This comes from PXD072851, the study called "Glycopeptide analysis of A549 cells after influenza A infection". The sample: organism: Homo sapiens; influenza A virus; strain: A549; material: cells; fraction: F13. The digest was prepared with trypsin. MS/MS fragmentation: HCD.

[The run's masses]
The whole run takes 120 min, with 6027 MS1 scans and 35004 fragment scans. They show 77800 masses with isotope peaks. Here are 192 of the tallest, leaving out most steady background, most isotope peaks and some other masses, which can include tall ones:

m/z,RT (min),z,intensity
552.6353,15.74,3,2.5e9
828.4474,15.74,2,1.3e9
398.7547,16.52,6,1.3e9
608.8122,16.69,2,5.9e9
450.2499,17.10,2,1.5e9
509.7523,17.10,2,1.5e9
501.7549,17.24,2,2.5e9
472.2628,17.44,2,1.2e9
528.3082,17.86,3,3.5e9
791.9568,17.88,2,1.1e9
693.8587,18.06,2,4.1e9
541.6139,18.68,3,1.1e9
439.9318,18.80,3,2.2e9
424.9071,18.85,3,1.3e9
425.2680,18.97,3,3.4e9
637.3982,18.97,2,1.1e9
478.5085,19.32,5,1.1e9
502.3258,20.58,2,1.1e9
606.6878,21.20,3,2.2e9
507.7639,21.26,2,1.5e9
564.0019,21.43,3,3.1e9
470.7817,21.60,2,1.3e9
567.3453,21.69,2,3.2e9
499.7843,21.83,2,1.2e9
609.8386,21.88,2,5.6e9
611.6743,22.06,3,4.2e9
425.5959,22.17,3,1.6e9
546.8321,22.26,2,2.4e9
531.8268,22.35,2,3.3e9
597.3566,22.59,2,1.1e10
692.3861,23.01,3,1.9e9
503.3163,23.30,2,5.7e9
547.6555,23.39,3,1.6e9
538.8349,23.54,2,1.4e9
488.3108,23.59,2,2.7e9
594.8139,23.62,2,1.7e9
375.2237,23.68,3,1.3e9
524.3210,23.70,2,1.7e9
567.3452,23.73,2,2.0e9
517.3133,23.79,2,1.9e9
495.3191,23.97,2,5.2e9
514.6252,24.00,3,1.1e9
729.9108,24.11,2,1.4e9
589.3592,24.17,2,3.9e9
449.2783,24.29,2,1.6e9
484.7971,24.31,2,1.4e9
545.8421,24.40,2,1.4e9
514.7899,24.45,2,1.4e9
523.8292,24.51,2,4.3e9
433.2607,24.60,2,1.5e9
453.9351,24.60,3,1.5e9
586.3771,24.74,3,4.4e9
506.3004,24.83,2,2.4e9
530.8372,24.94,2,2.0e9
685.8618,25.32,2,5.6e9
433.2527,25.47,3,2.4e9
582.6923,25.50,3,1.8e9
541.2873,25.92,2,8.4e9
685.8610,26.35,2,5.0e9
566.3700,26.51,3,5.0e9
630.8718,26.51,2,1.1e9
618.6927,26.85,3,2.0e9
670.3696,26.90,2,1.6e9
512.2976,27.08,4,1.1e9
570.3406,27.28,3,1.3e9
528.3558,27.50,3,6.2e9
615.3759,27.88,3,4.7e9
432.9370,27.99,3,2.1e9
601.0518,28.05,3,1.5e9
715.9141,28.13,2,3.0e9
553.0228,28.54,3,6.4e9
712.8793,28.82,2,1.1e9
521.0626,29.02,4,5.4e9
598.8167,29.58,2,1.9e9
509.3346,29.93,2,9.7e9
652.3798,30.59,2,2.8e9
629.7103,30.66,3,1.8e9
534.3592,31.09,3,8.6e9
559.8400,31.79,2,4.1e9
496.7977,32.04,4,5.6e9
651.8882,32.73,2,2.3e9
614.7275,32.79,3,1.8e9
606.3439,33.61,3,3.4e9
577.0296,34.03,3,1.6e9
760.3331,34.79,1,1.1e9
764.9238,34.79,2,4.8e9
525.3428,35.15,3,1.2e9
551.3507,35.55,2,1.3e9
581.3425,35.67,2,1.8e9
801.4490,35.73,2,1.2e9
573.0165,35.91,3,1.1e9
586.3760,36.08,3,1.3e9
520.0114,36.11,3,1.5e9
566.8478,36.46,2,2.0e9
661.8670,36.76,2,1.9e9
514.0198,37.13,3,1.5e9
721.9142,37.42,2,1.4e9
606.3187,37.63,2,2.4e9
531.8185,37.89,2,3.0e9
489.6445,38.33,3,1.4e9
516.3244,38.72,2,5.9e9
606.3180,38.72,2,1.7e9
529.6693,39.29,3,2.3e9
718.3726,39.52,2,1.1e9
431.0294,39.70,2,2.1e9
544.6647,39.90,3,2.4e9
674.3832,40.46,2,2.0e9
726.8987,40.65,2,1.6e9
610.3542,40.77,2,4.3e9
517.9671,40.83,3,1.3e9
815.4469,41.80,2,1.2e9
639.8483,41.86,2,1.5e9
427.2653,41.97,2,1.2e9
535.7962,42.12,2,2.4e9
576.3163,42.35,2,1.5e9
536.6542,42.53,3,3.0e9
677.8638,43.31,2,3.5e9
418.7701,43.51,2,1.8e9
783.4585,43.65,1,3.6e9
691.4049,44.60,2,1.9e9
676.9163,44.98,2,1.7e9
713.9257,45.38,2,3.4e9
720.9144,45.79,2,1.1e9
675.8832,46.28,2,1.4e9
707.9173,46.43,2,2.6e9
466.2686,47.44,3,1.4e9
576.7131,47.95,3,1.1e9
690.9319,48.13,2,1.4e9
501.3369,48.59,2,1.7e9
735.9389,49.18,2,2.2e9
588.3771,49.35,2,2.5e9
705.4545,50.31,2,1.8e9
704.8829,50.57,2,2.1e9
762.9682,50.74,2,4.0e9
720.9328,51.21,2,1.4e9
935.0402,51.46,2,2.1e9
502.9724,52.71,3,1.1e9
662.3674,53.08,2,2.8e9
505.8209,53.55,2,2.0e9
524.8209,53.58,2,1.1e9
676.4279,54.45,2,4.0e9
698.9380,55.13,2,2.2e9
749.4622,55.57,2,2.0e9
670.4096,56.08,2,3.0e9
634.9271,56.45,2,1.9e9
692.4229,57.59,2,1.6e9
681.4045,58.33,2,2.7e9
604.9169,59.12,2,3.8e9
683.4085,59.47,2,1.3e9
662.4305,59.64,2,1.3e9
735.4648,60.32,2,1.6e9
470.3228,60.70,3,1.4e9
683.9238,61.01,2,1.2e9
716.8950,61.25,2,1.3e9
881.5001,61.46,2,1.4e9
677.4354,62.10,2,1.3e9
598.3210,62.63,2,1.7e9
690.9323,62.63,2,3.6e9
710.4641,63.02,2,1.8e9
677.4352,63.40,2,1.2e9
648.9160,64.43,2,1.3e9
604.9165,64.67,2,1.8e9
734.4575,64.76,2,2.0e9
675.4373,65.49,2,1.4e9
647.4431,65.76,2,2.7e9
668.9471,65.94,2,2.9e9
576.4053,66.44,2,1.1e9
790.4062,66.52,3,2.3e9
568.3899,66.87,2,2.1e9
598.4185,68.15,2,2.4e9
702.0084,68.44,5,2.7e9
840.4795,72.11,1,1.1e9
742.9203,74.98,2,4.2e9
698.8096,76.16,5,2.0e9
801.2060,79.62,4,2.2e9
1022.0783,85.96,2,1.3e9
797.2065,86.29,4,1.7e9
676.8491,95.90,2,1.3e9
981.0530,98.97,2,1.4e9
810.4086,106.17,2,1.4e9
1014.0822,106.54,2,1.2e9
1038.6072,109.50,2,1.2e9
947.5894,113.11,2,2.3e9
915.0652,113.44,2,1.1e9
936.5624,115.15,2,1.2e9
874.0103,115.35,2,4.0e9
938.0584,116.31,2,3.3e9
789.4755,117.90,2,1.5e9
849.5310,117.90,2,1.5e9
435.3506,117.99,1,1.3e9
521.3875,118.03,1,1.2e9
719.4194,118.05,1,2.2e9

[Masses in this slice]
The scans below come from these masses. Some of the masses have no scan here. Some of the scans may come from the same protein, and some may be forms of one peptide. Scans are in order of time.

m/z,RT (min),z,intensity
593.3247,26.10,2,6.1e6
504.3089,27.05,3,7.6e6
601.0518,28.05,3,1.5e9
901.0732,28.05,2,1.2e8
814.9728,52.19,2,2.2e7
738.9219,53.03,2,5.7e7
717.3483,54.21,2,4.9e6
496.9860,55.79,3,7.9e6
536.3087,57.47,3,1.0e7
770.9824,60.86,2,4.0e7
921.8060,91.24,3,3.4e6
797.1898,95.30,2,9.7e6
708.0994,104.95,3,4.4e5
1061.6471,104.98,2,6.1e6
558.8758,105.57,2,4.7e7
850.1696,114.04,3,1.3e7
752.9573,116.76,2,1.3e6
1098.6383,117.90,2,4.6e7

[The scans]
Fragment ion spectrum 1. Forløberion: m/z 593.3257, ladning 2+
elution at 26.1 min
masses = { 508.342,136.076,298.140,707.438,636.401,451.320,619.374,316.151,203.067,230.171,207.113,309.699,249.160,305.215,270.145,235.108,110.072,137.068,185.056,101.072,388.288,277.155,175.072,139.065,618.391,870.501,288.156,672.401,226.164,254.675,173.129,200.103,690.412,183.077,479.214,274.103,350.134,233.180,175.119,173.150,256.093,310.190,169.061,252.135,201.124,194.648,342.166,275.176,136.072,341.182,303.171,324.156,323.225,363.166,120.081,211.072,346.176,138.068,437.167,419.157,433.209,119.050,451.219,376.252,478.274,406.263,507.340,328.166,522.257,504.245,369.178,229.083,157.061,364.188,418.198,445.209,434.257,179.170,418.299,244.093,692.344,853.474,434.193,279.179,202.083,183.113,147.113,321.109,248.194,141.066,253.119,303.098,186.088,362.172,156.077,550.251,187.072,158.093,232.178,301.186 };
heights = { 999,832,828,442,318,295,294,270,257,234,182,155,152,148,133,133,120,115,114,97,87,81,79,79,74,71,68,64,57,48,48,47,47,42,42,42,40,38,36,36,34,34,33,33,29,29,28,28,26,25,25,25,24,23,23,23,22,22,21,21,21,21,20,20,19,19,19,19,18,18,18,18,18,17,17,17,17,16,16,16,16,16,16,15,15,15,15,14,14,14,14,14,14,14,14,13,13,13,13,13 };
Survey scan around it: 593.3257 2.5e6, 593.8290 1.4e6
Call: DSLYAQGK[TMTpro] (prob. 0.99)
Annotation: y2 508.342 | immonium Y 136.076 | b3-18 298.140 | y4 707.438 | y3 636.401 | y1 451.320 | y3-17 619.374 | b3 316.151 | b2 203.067 | internal-YA-28 207.113 | internal-LY-28 249.160 | cleaved tag 305.215 | internal-YA 235.108 | b2-18 185.056 | immonium Q 101.072 | internal-LY 277.155 | a2 175.072 | y3-18 618.391 | y5 870.501 | a3 288.156 | internal-SL-28 173.129 | internal-AQ 200.103 | y4-17 690.412 | b4 479.214 | internal-SL 201.124 | internal-YAQ 363.166 | internal-SLY-18 346.176 | a4 451.219 | a5 522.257 | internal-SLY 364.188 | y5-17 853.474 | internal-SL-18 183.113 | internal-QG 186.088 | b5 550.251 | internal-QG-28 158.093

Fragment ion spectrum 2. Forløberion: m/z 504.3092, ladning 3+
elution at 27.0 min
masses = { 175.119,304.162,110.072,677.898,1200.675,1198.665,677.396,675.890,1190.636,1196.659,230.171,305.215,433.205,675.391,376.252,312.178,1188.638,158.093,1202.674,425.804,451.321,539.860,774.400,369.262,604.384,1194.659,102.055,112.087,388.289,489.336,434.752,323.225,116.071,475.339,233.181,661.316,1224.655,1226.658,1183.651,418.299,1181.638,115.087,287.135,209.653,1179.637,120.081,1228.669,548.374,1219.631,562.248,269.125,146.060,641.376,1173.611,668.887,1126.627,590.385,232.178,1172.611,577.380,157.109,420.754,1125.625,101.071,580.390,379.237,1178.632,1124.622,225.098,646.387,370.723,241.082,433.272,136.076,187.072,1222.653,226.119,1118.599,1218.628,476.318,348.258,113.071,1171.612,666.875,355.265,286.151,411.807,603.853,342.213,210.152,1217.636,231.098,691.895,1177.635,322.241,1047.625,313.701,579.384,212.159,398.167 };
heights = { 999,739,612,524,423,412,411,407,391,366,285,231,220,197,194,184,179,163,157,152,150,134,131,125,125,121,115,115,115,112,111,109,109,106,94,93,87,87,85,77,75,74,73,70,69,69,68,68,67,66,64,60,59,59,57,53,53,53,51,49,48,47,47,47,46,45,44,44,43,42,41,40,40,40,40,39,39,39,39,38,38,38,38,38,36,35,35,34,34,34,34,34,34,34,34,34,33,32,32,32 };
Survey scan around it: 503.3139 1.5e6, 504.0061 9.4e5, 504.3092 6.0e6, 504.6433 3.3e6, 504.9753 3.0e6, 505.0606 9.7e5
Call: [TMTpro]-K[TMTpro]IVEEER (prob. 0.99)
Annotation: y1 175.119 | y2 304.162 | cleaved tag 305.215 | y3 433.205 | y1-17 158.093 | b2^2 425.804 | b4^2 539.860 | y6 774.400 | b1^2 369.262 | b5^2 604.384 | immonium E 102.055 | immonium R-17 112.087 | b3^2 475.339 | y5 661.316 | y2-17 287.135 | y4 562.248 | y1-18 157.109 | y2-18 286.151

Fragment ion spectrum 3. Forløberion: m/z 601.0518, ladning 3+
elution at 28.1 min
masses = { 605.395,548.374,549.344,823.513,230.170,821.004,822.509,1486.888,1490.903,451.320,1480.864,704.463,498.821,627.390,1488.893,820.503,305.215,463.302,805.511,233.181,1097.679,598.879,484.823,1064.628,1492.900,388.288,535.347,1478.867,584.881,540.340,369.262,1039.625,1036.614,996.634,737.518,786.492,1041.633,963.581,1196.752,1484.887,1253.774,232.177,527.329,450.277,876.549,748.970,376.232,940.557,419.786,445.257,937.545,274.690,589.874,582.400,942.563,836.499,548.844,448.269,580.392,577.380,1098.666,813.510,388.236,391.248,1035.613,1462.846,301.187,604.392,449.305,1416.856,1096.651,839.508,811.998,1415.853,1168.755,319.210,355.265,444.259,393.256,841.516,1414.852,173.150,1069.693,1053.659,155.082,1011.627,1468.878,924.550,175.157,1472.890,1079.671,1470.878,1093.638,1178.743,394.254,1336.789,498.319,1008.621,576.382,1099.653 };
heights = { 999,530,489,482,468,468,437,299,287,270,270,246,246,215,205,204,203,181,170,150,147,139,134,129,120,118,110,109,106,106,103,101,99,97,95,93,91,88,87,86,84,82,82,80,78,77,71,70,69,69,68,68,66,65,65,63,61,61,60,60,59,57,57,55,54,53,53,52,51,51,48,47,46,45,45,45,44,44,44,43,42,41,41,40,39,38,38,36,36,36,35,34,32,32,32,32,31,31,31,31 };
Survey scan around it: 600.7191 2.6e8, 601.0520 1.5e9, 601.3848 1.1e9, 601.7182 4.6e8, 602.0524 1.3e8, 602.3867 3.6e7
Call: [TMTpro]-K[TMTpro]TSATVGPK[TMTpro] (prob. 0.99)
Annotation: y3 605.395 | y2 548.374 | b5^2 549.344 | y1 451.320 | y4 704.463 | b4^2 498.821 | b7^2 627.390 | cleaved tag 305.215 | b3^2 463.302 | y5 805.511 | b5 1097.679 | b6^2 598.879 | y8 1064.628 | b5-18^2 540.340 | b1^2 369.262 | b4 996.634 | b1 737.518 | y7 963.581 | b6 1196.752 | b7 1253.774 | y6 876.549 | b2^2 419.786 | y2^2 274.690 | b6-18^2 589.874 | a6 1168.755 | a5 1069.693 | b5-18 1079.671 | b6-18 1178.743 | y5-18^2 394.254

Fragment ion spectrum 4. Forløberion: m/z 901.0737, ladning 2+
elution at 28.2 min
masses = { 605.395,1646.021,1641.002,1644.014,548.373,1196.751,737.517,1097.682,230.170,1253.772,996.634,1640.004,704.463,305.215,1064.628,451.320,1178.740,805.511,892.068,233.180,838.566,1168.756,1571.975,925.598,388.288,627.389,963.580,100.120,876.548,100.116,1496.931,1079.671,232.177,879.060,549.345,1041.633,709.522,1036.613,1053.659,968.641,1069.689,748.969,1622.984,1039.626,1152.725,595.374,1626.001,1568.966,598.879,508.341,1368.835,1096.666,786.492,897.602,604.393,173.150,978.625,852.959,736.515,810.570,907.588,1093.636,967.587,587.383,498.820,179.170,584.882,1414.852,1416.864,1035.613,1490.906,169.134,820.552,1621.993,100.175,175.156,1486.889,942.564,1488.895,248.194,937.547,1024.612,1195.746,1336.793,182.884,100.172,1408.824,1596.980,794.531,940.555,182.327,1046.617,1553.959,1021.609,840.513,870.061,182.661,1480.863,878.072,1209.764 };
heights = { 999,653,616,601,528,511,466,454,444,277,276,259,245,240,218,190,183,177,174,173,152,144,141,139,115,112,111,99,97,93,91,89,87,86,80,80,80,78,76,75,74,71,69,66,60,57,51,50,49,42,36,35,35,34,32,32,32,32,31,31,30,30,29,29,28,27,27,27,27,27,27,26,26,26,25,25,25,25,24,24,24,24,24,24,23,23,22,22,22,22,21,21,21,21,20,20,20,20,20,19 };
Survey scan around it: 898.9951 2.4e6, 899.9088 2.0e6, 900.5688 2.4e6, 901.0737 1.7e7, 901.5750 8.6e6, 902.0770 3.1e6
Same neutral mass as scan 3, at another charge and at about the same time. Shared peaks include that scan's y1, y2, y3, y4, y5, y6, y7 and y8.
Call: [TMTpro]-K[TMTpro]TSATVGPK[TMTpro] (prob. 0.99)
Annotation: y3 605.395 | y2 548.373 | b6 1196.751 | b1 737.517 | b5 1097.682 | b7 1253.772 | b4 996.634 | y4 704.463 | cleaved tag 305.215 | y8 1064.628 | y1 451.320 | b6-18 1178.740 | y5 805.511 | prec-18^2 892.068 | b2 838.566 | a6 1168.756 | b3 925.598 | b7^2 627.389 | y7 963.580 | y6 876.548 | b5-18 1079.671 | b5^2 549.345 | a1 709.522 | a4 968.641 | a5 1069.689 | b6^2 598.879 | a3 897.602 | b4-18 978.625 | a2 810.570 | b3-18 907.588 | y3-18 587.383 | b4^2 498.820 | b2-18 820.552 | y8-18 1046.617

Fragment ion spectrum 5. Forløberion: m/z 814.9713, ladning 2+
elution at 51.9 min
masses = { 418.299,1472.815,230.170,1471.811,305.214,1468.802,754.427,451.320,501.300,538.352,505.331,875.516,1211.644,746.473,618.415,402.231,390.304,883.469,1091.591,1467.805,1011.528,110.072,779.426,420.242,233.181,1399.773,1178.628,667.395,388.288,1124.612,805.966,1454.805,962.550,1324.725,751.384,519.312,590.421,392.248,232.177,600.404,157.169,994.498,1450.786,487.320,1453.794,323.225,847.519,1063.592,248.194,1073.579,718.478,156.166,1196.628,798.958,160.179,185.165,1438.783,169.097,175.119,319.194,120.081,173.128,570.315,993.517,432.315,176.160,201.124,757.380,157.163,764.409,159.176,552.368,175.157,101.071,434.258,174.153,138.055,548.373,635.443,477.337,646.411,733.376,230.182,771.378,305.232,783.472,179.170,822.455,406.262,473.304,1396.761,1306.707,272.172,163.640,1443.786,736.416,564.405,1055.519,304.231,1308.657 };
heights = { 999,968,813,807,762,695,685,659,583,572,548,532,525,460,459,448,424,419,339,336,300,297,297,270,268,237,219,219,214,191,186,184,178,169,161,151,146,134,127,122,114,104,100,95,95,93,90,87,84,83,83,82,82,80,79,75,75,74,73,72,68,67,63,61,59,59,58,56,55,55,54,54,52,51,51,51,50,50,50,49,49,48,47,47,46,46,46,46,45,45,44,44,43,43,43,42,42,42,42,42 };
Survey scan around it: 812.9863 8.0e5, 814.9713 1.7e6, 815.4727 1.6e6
Call: [TMTpro]-LSLQESESK[TMTpro] (prob. 0.99)
Annotation: b1 418.299 | cleaved tag 305.214 | y4 754.427 | y1 451.320 | y2 538.352 | b2 505.331 | b5 875.516 | y8 1211.644 | b4 746.473 | b3 618.415 | a1 390.304 | y5 883.469 | b7 1091.591 | y6 1011.528 | b8 1178.628 | y3 667.395 | y7 1124.612 | prec-18^2 805.966 | b6 962.550 | a3 590.421 | b3-18 600.404 | y6-17 994.498 | b2-18 487.320 | a5 847.519 | a7 1063.592 | b7-18 1073.579 | a4 718.478 | internal-SL-28 173.128 | y6-18 993.517 | internal-SL 201.124 | immonium Q 101.071 | a2 477.337 | y4-18 736.416

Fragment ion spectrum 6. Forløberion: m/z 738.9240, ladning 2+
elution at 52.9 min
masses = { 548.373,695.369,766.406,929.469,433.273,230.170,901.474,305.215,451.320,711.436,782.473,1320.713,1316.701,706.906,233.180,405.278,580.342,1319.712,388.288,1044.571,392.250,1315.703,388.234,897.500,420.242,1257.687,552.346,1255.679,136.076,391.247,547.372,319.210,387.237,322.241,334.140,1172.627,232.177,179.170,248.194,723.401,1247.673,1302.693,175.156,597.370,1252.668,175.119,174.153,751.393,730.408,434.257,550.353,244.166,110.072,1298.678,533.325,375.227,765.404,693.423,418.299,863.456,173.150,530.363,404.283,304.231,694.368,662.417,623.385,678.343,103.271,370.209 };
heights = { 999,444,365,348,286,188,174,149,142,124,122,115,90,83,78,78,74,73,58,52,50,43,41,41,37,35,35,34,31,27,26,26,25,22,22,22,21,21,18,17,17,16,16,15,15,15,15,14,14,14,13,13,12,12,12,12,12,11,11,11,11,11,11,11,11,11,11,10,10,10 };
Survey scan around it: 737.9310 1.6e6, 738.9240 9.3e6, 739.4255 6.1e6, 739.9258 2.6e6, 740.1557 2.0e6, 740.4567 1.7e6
Call: [TMTpro]-QFDAYPK[TMTpro] (prob. 0.99)
Annotation: y2 548.373 | b3 695.369 | b4 766.406 | b5 929.469 | b1 433.273 | a5 901.474 | cleaved tag 305.215 | y1 451.320 | y3 711.436 | y4 782.473 | a1 405.278 | b2 580.342 | y6 1044.571 | y5 897.500 | a2 552.346 | immonium Y 136.076 | internal-FDA 334.140 | prec-17^2 730.408 | y3-18 693.423 | y2-18 530.363 | b3-17 678.343

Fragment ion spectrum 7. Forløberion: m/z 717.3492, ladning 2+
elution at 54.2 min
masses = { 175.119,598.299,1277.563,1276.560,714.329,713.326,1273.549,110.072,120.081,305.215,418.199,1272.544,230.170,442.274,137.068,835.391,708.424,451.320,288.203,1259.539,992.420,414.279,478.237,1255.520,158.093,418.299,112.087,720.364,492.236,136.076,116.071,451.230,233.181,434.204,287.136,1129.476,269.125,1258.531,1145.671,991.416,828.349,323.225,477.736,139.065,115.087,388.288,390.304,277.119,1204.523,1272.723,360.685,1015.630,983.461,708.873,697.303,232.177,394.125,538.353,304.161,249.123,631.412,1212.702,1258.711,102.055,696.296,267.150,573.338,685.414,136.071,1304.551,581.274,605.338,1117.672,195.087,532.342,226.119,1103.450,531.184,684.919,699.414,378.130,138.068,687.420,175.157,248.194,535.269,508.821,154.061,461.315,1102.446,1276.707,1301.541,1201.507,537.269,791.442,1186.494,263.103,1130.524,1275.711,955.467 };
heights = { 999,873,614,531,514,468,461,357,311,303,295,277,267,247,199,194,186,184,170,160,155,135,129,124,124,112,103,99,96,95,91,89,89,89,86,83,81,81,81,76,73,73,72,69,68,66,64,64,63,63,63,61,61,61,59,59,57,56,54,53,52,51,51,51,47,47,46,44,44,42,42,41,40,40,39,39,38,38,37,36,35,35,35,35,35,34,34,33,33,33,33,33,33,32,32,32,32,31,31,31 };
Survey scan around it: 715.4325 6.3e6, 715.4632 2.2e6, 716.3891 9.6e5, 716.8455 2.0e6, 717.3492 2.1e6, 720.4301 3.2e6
Call: [TMTpro]-HYDDFFER at M+1 (prob. 0.99)
Annotation: y1 175.119 | y4 598.299 | y5 iso1 714.329 | y5 713.326 | immonium H 110.072 | immonium F 120.081 | cleaved tag 305.215 | b4^2 418.199 | b1 442.274 | b4 835.391 | y7 iso1 992.420 | a1 414.279 | y1-17 158.093 | immonium R-17 112.087 | b3 720.364 | immonium Y 136.076 | y3 451.230 | y3-17 434.204 | y2-17 287.136 | y7 991.416 | y6 828.349 | y5-17 iso1 697.303 | internal-YDD 394.125 | y2 304.161 | immonium E 102.055 | y5-17 696.296 | y4-17 581.274 | b2 605.338 | internal-DDF 378.130

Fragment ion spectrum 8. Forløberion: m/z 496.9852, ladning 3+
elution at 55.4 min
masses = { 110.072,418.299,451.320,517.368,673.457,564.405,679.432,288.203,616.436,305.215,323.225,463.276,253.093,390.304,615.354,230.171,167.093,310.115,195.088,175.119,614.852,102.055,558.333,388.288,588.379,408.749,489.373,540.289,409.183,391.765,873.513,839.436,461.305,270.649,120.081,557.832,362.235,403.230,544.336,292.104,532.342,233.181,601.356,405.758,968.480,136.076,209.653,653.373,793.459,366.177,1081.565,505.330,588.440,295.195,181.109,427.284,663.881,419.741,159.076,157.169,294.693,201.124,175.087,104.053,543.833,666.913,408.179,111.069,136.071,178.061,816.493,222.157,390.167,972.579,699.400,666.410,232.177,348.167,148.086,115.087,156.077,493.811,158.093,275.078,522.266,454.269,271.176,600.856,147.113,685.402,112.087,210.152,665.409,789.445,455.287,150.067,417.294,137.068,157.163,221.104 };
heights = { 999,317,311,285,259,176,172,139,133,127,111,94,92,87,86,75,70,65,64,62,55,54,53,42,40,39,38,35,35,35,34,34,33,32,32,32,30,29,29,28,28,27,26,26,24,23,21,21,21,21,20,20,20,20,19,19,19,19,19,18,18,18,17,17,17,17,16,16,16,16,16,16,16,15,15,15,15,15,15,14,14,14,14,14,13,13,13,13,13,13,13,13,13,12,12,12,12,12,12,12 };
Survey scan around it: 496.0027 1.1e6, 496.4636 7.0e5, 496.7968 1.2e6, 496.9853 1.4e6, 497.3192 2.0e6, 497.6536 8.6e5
Call: [TMTpro]-LVVGHDLK[TMTpro] (prob. 0.99)
Annotation: immonium H 110.072 | b1 418.299 | y1 451.320 | b2 517.368 | b4 673.457 | y2 564.405 | y3 679.432 | b3 616.436 | cleaved tag 305.215 | b6^2 463.276 | internal-HD 253.093 | a1 390.304 | internal-GH-28 167.093 | internal-GHD 310.115 | internal-GH 195.088 | y4^2 408.749 | a2 489.373 | internal-VGHD 409.183 | y5 873.513 | b5^2 405.758 | internal-HDL 366.177 | a3 588.440 | y4 816.493 | y6 972.579 | b6-18^2 454.269

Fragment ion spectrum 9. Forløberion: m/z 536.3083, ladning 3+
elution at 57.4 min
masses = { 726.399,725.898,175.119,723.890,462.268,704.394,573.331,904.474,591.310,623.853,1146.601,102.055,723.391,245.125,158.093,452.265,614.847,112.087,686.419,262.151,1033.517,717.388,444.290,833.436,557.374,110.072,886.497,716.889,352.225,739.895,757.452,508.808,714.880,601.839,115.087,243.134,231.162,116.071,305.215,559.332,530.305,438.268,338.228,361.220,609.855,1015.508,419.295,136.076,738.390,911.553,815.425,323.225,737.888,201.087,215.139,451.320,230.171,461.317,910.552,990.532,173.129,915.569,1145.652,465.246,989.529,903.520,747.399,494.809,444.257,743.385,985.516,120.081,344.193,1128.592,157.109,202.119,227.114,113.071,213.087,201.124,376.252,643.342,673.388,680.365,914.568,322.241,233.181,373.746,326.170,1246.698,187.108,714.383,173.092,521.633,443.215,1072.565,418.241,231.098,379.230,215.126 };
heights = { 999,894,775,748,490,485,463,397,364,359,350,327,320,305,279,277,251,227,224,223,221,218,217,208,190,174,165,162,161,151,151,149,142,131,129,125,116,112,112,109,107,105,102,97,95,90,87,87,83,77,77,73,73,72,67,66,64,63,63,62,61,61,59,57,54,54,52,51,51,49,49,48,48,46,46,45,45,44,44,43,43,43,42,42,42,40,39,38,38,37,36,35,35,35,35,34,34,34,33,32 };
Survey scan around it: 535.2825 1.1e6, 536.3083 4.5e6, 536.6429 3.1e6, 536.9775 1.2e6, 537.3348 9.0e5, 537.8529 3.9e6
Call: [TMTpro]-RLEAELETVSR (prob. 0.99)
Annotation: y1 175.119 | y4 462.268 | y6 704.394 | b7^2 573.331 | y8 904.474 | y5 591.310 | b8^2 623.853 | y10 1146.601 | immonium E 102.055 | y2-17 245.125 | y1-17 158.093 | b5^2 452.265 | b8-18^2 614.847 | immonium R-17 112.087 | b3-17 686.419 | y2 262.151 | y9 1033.517 | y7 833.436 | b2-17 557.374 | b5-17 886.497 | b3^2 352.225 | b4-17 757.452 | b6^2 508.808 | internal-LE 243.134 | b1^2 231.162 | cleaved tag 305.215 | prec-18^3 530.305 | y3 361.220 | y9-18 1015.508 | y7-18 815.425 | internal-EA 201.087 | internal-LE-28 215.139 | b1 461.317 | internal-TV-28 173.129 | b7 1145.652 | b5 903.520 | y4-18 444.257 | y3-17 344.193 | y10-18 1128.592 | y1-18 157.109 | internal-ET-18 213.087 | internal-TV 201.124 | b9^2 673.388 | b8 1246.698 | internal-VS 187.108 | internal-EA-28 173.092 | internal-LEAE 443.215 | internal-ET 231.098 | b4-17^2 379.230

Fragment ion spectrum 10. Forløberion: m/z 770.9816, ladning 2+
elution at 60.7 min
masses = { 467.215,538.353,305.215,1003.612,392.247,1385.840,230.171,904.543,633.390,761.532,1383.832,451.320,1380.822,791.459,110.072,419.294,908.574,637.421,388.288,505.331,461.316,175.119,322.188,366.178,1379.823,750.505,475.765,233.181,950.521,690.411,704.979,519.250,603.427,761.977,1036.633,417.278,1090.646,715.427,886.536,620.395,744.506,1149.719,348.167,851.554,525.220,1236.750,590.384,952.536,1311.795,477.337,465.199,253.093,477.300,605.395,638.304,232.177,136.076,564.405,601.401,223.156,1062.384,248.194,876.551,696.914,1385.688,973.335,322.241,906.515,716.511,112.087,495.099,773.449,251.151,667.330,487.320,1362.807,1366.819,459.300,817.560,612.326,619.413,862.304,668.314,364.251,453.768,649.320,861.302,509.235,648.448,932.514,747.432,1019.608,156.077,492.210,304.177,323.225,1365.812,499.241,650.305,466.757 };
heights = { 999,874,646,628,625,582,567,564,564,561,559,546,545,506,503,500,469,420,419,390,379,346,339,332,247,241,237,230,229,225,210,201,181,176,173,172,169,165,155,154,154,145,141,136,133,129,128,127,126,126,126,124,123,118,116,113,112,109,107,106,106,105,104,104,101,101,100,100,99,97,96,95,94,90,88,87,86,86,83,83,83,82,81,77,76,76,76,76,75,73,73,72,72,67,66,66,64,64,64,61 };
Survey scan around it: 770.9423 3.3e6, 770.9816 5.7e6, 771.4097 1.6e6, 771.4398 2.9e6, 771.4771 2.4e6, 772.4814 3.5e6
Call: [TMTpro]-SLQGTLVSK[TMTpro] (prob. 0.99)
Annotation: y2 538.353 | cleaved tag 305.215 | b7 1003.612 | b1 392.247 | b6 904.543 | b3 633.390 | y1 451.320 | b5 791.459 | y6 908.574 | y3 637.421 | b2 505.331 | y4 750.505 | b4 690.411 | prec-18^2 761.977 | y7 1036.633 | y5-18^2 417.278 | b8 1090.646 | b6-18 886.536 | y3-17 620.395 | y8 1149.719 | y5 851.554 | a2 477.337 | a3 605.395 | a6 876.551 | b5-18 773.449 | b2-18 487.320 | y3-18 619.413 | a1 364.251 | y7-17 1019.608

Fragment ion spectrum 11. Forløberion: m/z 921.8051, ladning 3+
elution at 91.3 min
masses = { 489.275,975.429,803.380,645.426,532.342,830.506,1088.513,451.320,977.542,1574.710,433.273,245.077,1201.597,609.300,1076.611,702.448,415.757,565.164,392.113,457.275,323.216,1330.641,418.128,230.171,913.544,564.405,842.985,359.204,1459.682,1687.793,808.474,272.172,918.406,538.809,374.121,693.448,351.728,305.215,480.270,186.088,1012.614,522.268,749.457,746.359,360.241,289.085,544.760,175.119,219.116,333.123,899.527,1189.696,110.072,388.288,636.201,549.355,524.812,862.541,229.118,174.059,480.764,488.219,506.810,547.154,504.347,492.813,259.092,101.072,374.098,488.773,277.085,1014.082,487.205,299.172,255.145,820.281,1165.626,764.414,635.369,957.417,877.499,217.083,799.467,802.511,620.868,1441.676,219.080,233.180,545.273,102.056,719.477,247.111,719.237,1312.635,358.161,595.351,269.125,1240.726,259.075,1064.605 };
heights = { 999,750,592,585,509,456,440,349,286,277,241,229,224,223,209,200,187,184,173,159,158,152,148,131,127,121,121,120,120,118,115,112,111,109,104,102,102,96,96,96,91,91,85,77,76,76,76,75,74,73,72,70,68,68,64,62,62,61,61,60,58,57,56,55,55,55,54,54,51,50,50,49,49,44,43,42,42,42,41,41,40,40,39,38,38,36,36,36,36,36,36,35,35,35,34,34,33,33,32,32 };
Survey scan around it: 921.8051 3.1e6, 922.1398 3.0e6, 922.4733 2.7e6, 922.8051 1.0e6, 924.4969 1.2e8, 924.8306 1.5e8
Call: [TMTpro]-QVLGQM[Oxidation]VIDEELLGDGHSYSPR (prob. 0.99)
Annotation: y9 975.429 | y7 803.380 | b3 645.426 | b2 532.342 | b5 830.506 | y10 1088.513 | b6 977.542 | y14 1574.710 | b1 433.273 | internal-DE 245.077 | y11 1201.597 | y5 609.300 | b7 1076.611 | b4 702.448 | y12 1330.641 | b6-64 913.544 | y3 359.204 | y13 1459.682 | y15 1687.793 | y2 272.172 | y8 918.406 | internal-DEE 374.121 | cleaved tag 305.215 | internal-GQ 186.088 | b7-64 1012.614 | y4 522.268 | y6 746.359 | y10^2 544.760 | y1 175.119 | internal-M[Oxidation]V-28 219.116 | internal-GQM[Oxidation] 333.123 | b8 1189.696 | immonium H 110.072 | internal-ID 229.118 | y9^2 488.219 | a2 504.347 | internal-EE 259.092 | immonium Q 101.072 | internal-IDEE 487.205 | internal-LGQ 299.172 | y2-17 255.145 | y9-18 957.417 | internal-DE-28 217.083 | a5 802.511 | y13-18 1441.676 | immonium E 102.056 | internal-M[Oxidation]V 247.111 | y12-18 1312.635 | internal-IDE 358.161 | b9-64 1240.726

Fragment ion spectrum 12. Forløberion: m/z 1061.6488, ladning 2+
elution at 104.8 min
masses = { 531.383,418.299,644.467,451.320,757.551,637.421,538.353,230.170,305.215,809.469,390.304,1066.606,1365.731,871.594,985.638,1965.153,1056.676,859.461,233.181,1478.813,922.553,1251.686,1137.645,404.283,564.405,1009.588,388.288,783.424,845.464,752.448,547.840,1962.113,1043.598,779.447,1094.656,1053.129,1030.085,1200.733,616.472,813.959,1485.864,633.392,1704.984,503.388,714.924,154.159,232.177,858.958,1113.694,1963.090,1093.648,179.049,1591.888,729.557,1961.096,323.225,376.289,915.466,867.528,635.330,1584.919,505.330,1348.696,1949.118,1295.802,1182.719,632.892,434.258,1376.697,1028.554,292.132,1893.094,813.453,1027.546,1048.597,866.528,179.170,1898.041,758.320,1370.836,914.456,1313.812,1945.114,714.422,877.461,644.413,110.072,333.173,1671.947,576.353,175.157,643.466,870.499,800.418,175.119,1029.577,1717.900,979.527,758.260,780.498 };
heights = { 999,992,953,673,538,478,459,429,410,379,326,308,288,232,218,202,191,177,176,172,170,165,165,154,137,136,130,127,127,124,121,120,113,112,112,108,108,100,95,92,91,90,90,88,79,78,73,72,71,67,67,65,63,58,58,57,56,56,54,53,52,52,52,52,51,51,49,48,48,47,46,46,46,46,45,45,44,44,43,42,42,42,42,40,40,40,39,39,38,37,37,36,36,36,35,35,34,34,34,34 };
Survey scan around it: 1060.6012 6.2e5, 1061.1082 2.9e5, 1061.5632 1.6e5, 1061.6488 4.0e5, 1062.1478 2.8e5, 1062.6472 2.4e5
Call: [TMTpro]-LLLINNAGSLGDVSK[TMTpro] (prob. 0.90)
Annotation: b2 531.383 | b1 418.299 | b3 644.467 | y1 451.320 | b4 757.551 | y3 637.421 | y2 538.353 | cleaved tag 305.215 | y5 809.469 | a1 390.304 | y8 1066.606 | y11 1365.731 | b5 871.594 | b6 985.638 | b7 1056.676 | y12 1478.813 | y6 922.553 | y10 1251.686 | y9 1137.645 | y7 1009.588 | y4 752.448 | prec-17^2 1053.129 | b9 1200.733 | a3 616.472 | b12 1485.864 | y14 1704.984 | a2 503.388 | b8 1113.694 | y13 1591.888 | a4 729.557 | b13 1584.919 | y11-17 1348.696 | b10-18 1295.802 | b9-18 1182.719 | y8-18 1048.597 | b11 1370.836 | b10 1313.812 | b14 1671.947

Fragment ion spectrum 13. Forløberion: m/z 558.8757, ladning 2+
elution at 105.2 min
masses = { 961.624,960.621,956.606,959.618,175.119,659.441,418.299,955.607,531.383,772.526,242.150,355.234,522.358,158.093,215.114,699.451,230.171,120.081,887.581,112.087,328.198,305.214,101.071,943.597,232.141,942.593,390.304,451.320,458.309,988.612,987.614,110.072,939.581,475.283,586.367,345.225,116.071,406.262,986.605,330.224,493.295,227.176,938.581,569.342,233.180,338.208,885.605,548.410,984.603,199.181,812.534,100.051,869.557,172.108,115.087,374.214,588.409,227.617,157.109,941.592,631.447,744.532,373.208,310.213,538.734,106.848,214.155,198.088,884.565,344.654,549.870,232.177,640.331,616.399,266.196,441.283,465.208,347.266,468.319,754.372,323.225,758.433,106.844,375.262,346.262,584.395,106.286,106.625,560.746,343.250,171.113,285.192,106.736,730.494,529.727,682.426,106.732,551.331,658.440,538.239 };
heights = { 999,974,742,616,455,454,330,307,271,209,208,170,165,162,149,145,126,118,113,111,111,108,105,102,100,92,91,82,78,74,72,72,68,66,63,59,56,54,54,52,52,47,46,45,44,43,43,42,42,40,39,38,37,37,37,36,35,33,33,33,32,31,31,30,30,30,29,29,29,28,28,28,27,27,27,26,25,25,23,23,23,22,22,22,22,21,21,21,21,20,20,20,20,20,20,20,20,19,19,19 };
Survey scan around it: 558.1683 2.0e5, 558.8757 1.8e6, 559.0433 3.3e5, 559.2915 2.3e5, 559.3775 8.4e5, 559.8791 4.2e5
Call: [TMTpro]-LIQLLGR (prob. 0.75); alternatively [TMTpro]-LLQLLGR (prob. 0.20)
Mass alone cannot separate the I and L versions.
Annotation (first sequence): y1 175.119 | b3 659.441 | b1 418.299 | b2 531.383 | b4 772.526 | internal-IQL 355.234 | y1-17 158.093 | y2-17 215.114 | y6 699.451 | immonium R-17 112.087 | y3-17 328.198 | cleaved tag 305.214 | immonium Q 101.071 | y2 232.141 | a1 390.304 | y4 458.309 | y5 586.367 | y3 345.225 | y5-17 569.342 | b5 885.605 | y1-18 157.109 | a3 631.447 | a4 744.532 | prec-18^2 549.870 | y4-17 441.283 | internal-IQLL 468.319 | y6-17 682.426

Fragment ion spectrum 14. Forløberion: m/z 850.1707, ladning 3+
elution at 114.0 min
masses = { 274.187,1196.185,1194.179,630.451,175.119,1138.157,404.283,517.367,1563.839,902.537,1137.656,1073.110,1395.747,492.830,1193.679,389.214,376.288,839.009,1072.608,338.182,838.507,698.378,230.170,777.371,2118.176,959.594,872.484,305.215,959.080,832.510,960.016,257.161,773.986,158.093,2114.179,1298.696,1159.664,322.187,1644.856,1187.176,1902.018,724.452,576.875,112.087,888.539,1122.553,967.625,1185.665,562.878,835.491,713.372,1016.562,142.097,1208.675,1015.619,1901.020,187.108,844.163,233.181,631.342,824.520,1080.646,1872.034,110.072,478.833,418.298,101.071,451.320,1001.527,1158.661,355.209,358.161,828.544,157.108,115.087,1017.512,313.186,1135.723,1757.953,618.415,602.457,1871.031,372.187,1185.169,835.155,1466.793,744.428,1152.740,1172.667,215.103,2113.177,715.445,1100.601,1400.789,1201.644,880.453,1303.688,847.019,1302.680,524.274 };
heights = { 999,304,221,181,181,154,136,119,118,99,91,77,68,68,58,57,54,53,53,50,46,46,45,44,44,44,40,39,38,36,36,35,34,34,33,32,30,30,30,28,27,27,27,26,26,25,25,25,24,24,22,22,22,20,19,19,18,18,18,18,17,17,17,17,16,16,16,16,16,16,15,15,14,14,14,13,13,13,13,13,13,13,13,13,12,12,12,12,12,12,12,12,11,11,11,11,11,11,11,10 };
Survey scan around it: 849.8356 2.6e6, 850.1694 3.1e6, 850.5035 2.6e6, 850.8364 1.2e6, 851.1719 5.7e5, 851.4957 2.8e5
Call: [TMTpro]-VLLPTRPAPPTVEQILEDVR at M+1 (prob. 0.99)
Annotation: y2 274.187 | b3 630.451 | y1 175.119 | b18^2 iso1 1138.157 | b1 404.283 | b2 517.367 | y14 1563.839 | b14^2 902.537 | b18^2 1137.656 | y19^2 iso1 1073.110 | y12 1395.747 | b6^2 492.830 | y3 389.214 | a1 376.288 | b13^2 iso1 839.009 | y19^2 1072.608 | b13^2 838.507 | y12^2 698.378 | y7 872.484 | cleaved tag 305.215 | b15^2 959.080 | y2-17 257.161 | b12^2 773.986 | y1-17 158.093 | y11 1298.696 | y17-17 iso1 1902.018 | b11^2 724.452 | b8^2 576.875 | immonium R-17 112.087 | b6-17 967.625 | b16^2 1015.619 | y17-17 1901.020 | internal-DV-28 187.108 | prec-17^3 844.163 | y5 631.342 | immonium Q 101.071 | y8 1001.527 | internal-PTR 355.209 | internal-LED 358.161 | b5 828.544 | y1-18 157.108 | b8-17 1135.723 | a3 602.457 | y3-17 372.187 | y13 1466.793 | y6 744.428 | b8 1152.740 | internal-DV 215.103 | b11-18^2 715.445 | y9 1100.601 | y10 1201.644 | internal-PPTVE 524.274

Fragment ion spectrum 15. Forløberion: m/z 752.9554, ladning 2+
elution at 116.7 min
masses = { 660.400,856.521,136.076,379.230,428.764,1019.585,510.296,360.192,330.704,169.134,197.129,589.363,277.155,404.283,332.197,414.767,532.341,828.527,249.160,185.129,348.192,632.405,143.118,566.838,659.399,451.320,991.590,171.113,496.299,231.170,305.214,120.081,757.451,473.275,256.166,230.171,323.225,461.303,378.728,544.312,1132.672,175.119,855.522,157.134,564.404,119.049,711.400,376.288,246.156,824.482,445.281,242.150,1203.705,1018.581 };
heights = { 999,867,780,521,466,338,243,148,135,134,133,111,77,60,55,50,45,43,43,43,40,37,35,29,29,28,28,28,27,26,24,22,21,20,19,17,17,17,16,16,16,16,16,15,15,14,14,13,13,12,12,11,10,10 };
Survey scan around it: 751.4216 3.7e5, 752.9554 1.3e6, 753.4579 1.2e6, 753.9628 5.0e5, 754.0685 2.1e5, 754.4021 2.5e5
Call: [TMTpro]-VGAGAPVYLAAVL (prob. 0.99)
Annotation: b5 660.400 | b7 856.521 | immonium Y 136.076 | b8 1019.585 | internal-PVY 360.192 | internal-PV-28 169.134 | internal-PV 197.129 | b4 589.363 | internal-YL 277.155 | b1 404.283 | b3 532.341 | a7 828.527 | internal-YL-28 249.160 | internal-LA 185.129 | internal-YLA 348.192 | a5 632.405 | internal-AV-28 143.118 | a8 991.590 | internal-AV 171.113 | y2 231.170 | cleaved tag 305.214 | b6 757.451 | internal-PVYL 473.275 | internal-LAA 256.166 | b2 461.303 | internal-PVYLA 544.312 | b9 1132.672 | internal-LA-28 157.134 | a1 376.288 | internal-AAV 242.150 | b10 1203.705

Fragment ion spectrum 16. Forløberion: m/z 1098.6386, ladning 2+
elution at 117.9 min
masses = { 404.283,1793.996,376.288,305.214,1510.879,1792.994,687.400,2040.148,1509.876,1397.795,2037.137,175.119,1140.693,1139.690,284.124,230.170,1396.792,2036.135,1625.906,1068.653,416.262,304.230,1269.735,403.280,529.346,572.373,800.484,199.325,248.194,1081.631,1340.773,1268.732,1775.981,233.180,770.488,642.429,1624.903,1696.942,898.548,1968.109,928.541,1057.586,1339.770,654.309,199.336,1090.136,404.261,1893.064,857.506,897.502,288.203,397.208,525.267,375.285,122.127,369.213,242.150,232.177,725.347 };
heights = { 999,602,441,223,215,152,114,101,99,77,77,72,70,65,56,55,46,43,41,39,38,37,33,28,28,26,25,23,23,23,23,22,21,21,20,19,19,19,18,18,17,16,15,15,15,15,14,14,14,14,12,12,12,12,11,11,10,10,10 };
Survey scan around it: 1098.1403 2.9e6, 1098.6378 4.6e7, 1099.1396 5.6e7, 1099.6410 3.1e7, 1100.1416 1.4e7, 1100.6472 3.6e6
Call: [TMTpro]-VPADLGAEAGLQQLLGALR (prob. 0.99)
Annotation: b1 404.283 | a1 376.288 | cleaved tag 305.214 | y18 1792.994 | b4 687.400 | y15 1509.876 | y14 iso1 1397.795 | y1 175.119 | y11 iso1 1140.693 | y11 1139.690 | internal-PAD 284.124 | y14 1396.792 | y10 1068.653 | y4 416.262 | y12 iso1 1269.735 | y5 529.346 | b3 572.373 | b5 800.484 | y13 iso1 1340.773 | y12 1268.732 | y18-17 1775.981 | y7 770.488 | y6 642.429 | y16 1624.903 | y8 898.548 | b7 928.541 | b8 1057.586 | y13 1339.770 | b6 857.506 | y2 288.203 | internal-PADL 397.208 | internal-PADLGA 525.267 | internal-LQ 242.150

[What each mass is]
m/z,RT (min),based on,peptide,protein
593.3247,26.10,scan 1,DSLYAQGK[TMTpro],RPL36A
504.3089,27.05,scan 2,[TMTpro]-K[TMTpro]IVEEER,BAZ1A (or a close relative)
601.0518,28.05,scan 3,[TMTpro]-K[TMTpro]TSATVGPK[TMTpro],H2AX
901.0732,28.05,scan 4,[TMTpro]-K[TMTpro]TSATVGPK[TMTpro],H2AX
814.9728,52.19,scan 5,[TMTpro]-LSLQESESK[TMTpro],BAZ1A
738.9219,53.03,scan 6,[TMTpro]-QFDAYPK[TMTpro],ERGIC3
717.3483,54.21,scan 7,[TMTpro]-HYDDFFER at M+1,BAZ1A
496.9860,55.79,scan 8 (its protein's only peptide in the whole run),[TMTpro]-LVVGHDLK[TMTpro],ISG20 (rests on one peptide)
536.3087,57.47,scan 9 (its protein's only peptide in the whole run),[TMTpro]-RLEAELETVSR,CLIP2 (rests on one peptide)
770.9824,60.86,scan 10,[TMTpro]-SLQGTLVSK[TMTpro],MED1
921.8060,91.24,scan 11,[TMTpro]-QVLGQM[Oxidation]VIDEELLGDGHSYSPR,PSMB4
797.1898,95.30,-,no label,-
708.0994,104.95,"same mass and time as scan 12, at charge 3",[TMTpro]-LLLINNAGSLGDVSK[TMTpro],SPR
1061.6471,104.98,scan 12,[TMTpro]-LLLINNAGSLGDVSK[TMTpro],SPR
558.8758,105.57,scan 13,[TMTpro]-LIQLLGR (I or L uncertain),HACD3 (or a close relative)
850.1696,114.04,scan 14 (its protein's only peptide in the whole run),[TMTpro]-VLLPTRPAPPTVEQILEDVR at M+1,C19orf25 (rests on one peptide)
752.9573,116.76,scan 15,[TMTpro]-VGAGAPVYLAAVL,H2AX (or a close relative)
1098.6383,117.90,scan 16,[TMTpro]-VPADLGAEAGLQQLLGALR,SPR

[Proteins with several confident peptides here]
- Scans 2, 5 and 7: 3 peptides of Bromodomain adjacent to zinc finger domain protein 1A (BAZ1A, Q9NRL2). These scans cover residues 36-43, 354-360 and 1397-1405 of its 1556 residues. 1 of the peptides could also come from a close relative.
- Scans 3, 4 and 15: 2 peptides of Histone H2AX (H2AX, P16104). These scans cover residues 44-56 and 120-128 of its 143 residues. 1 of the peptides could also come from a close relative.
- Scans 12 and 16: 2 peptides of Sepiapterin reductase (SPR, P35270). These scans cover residues 66-84 and 95-109 of its 261 residues.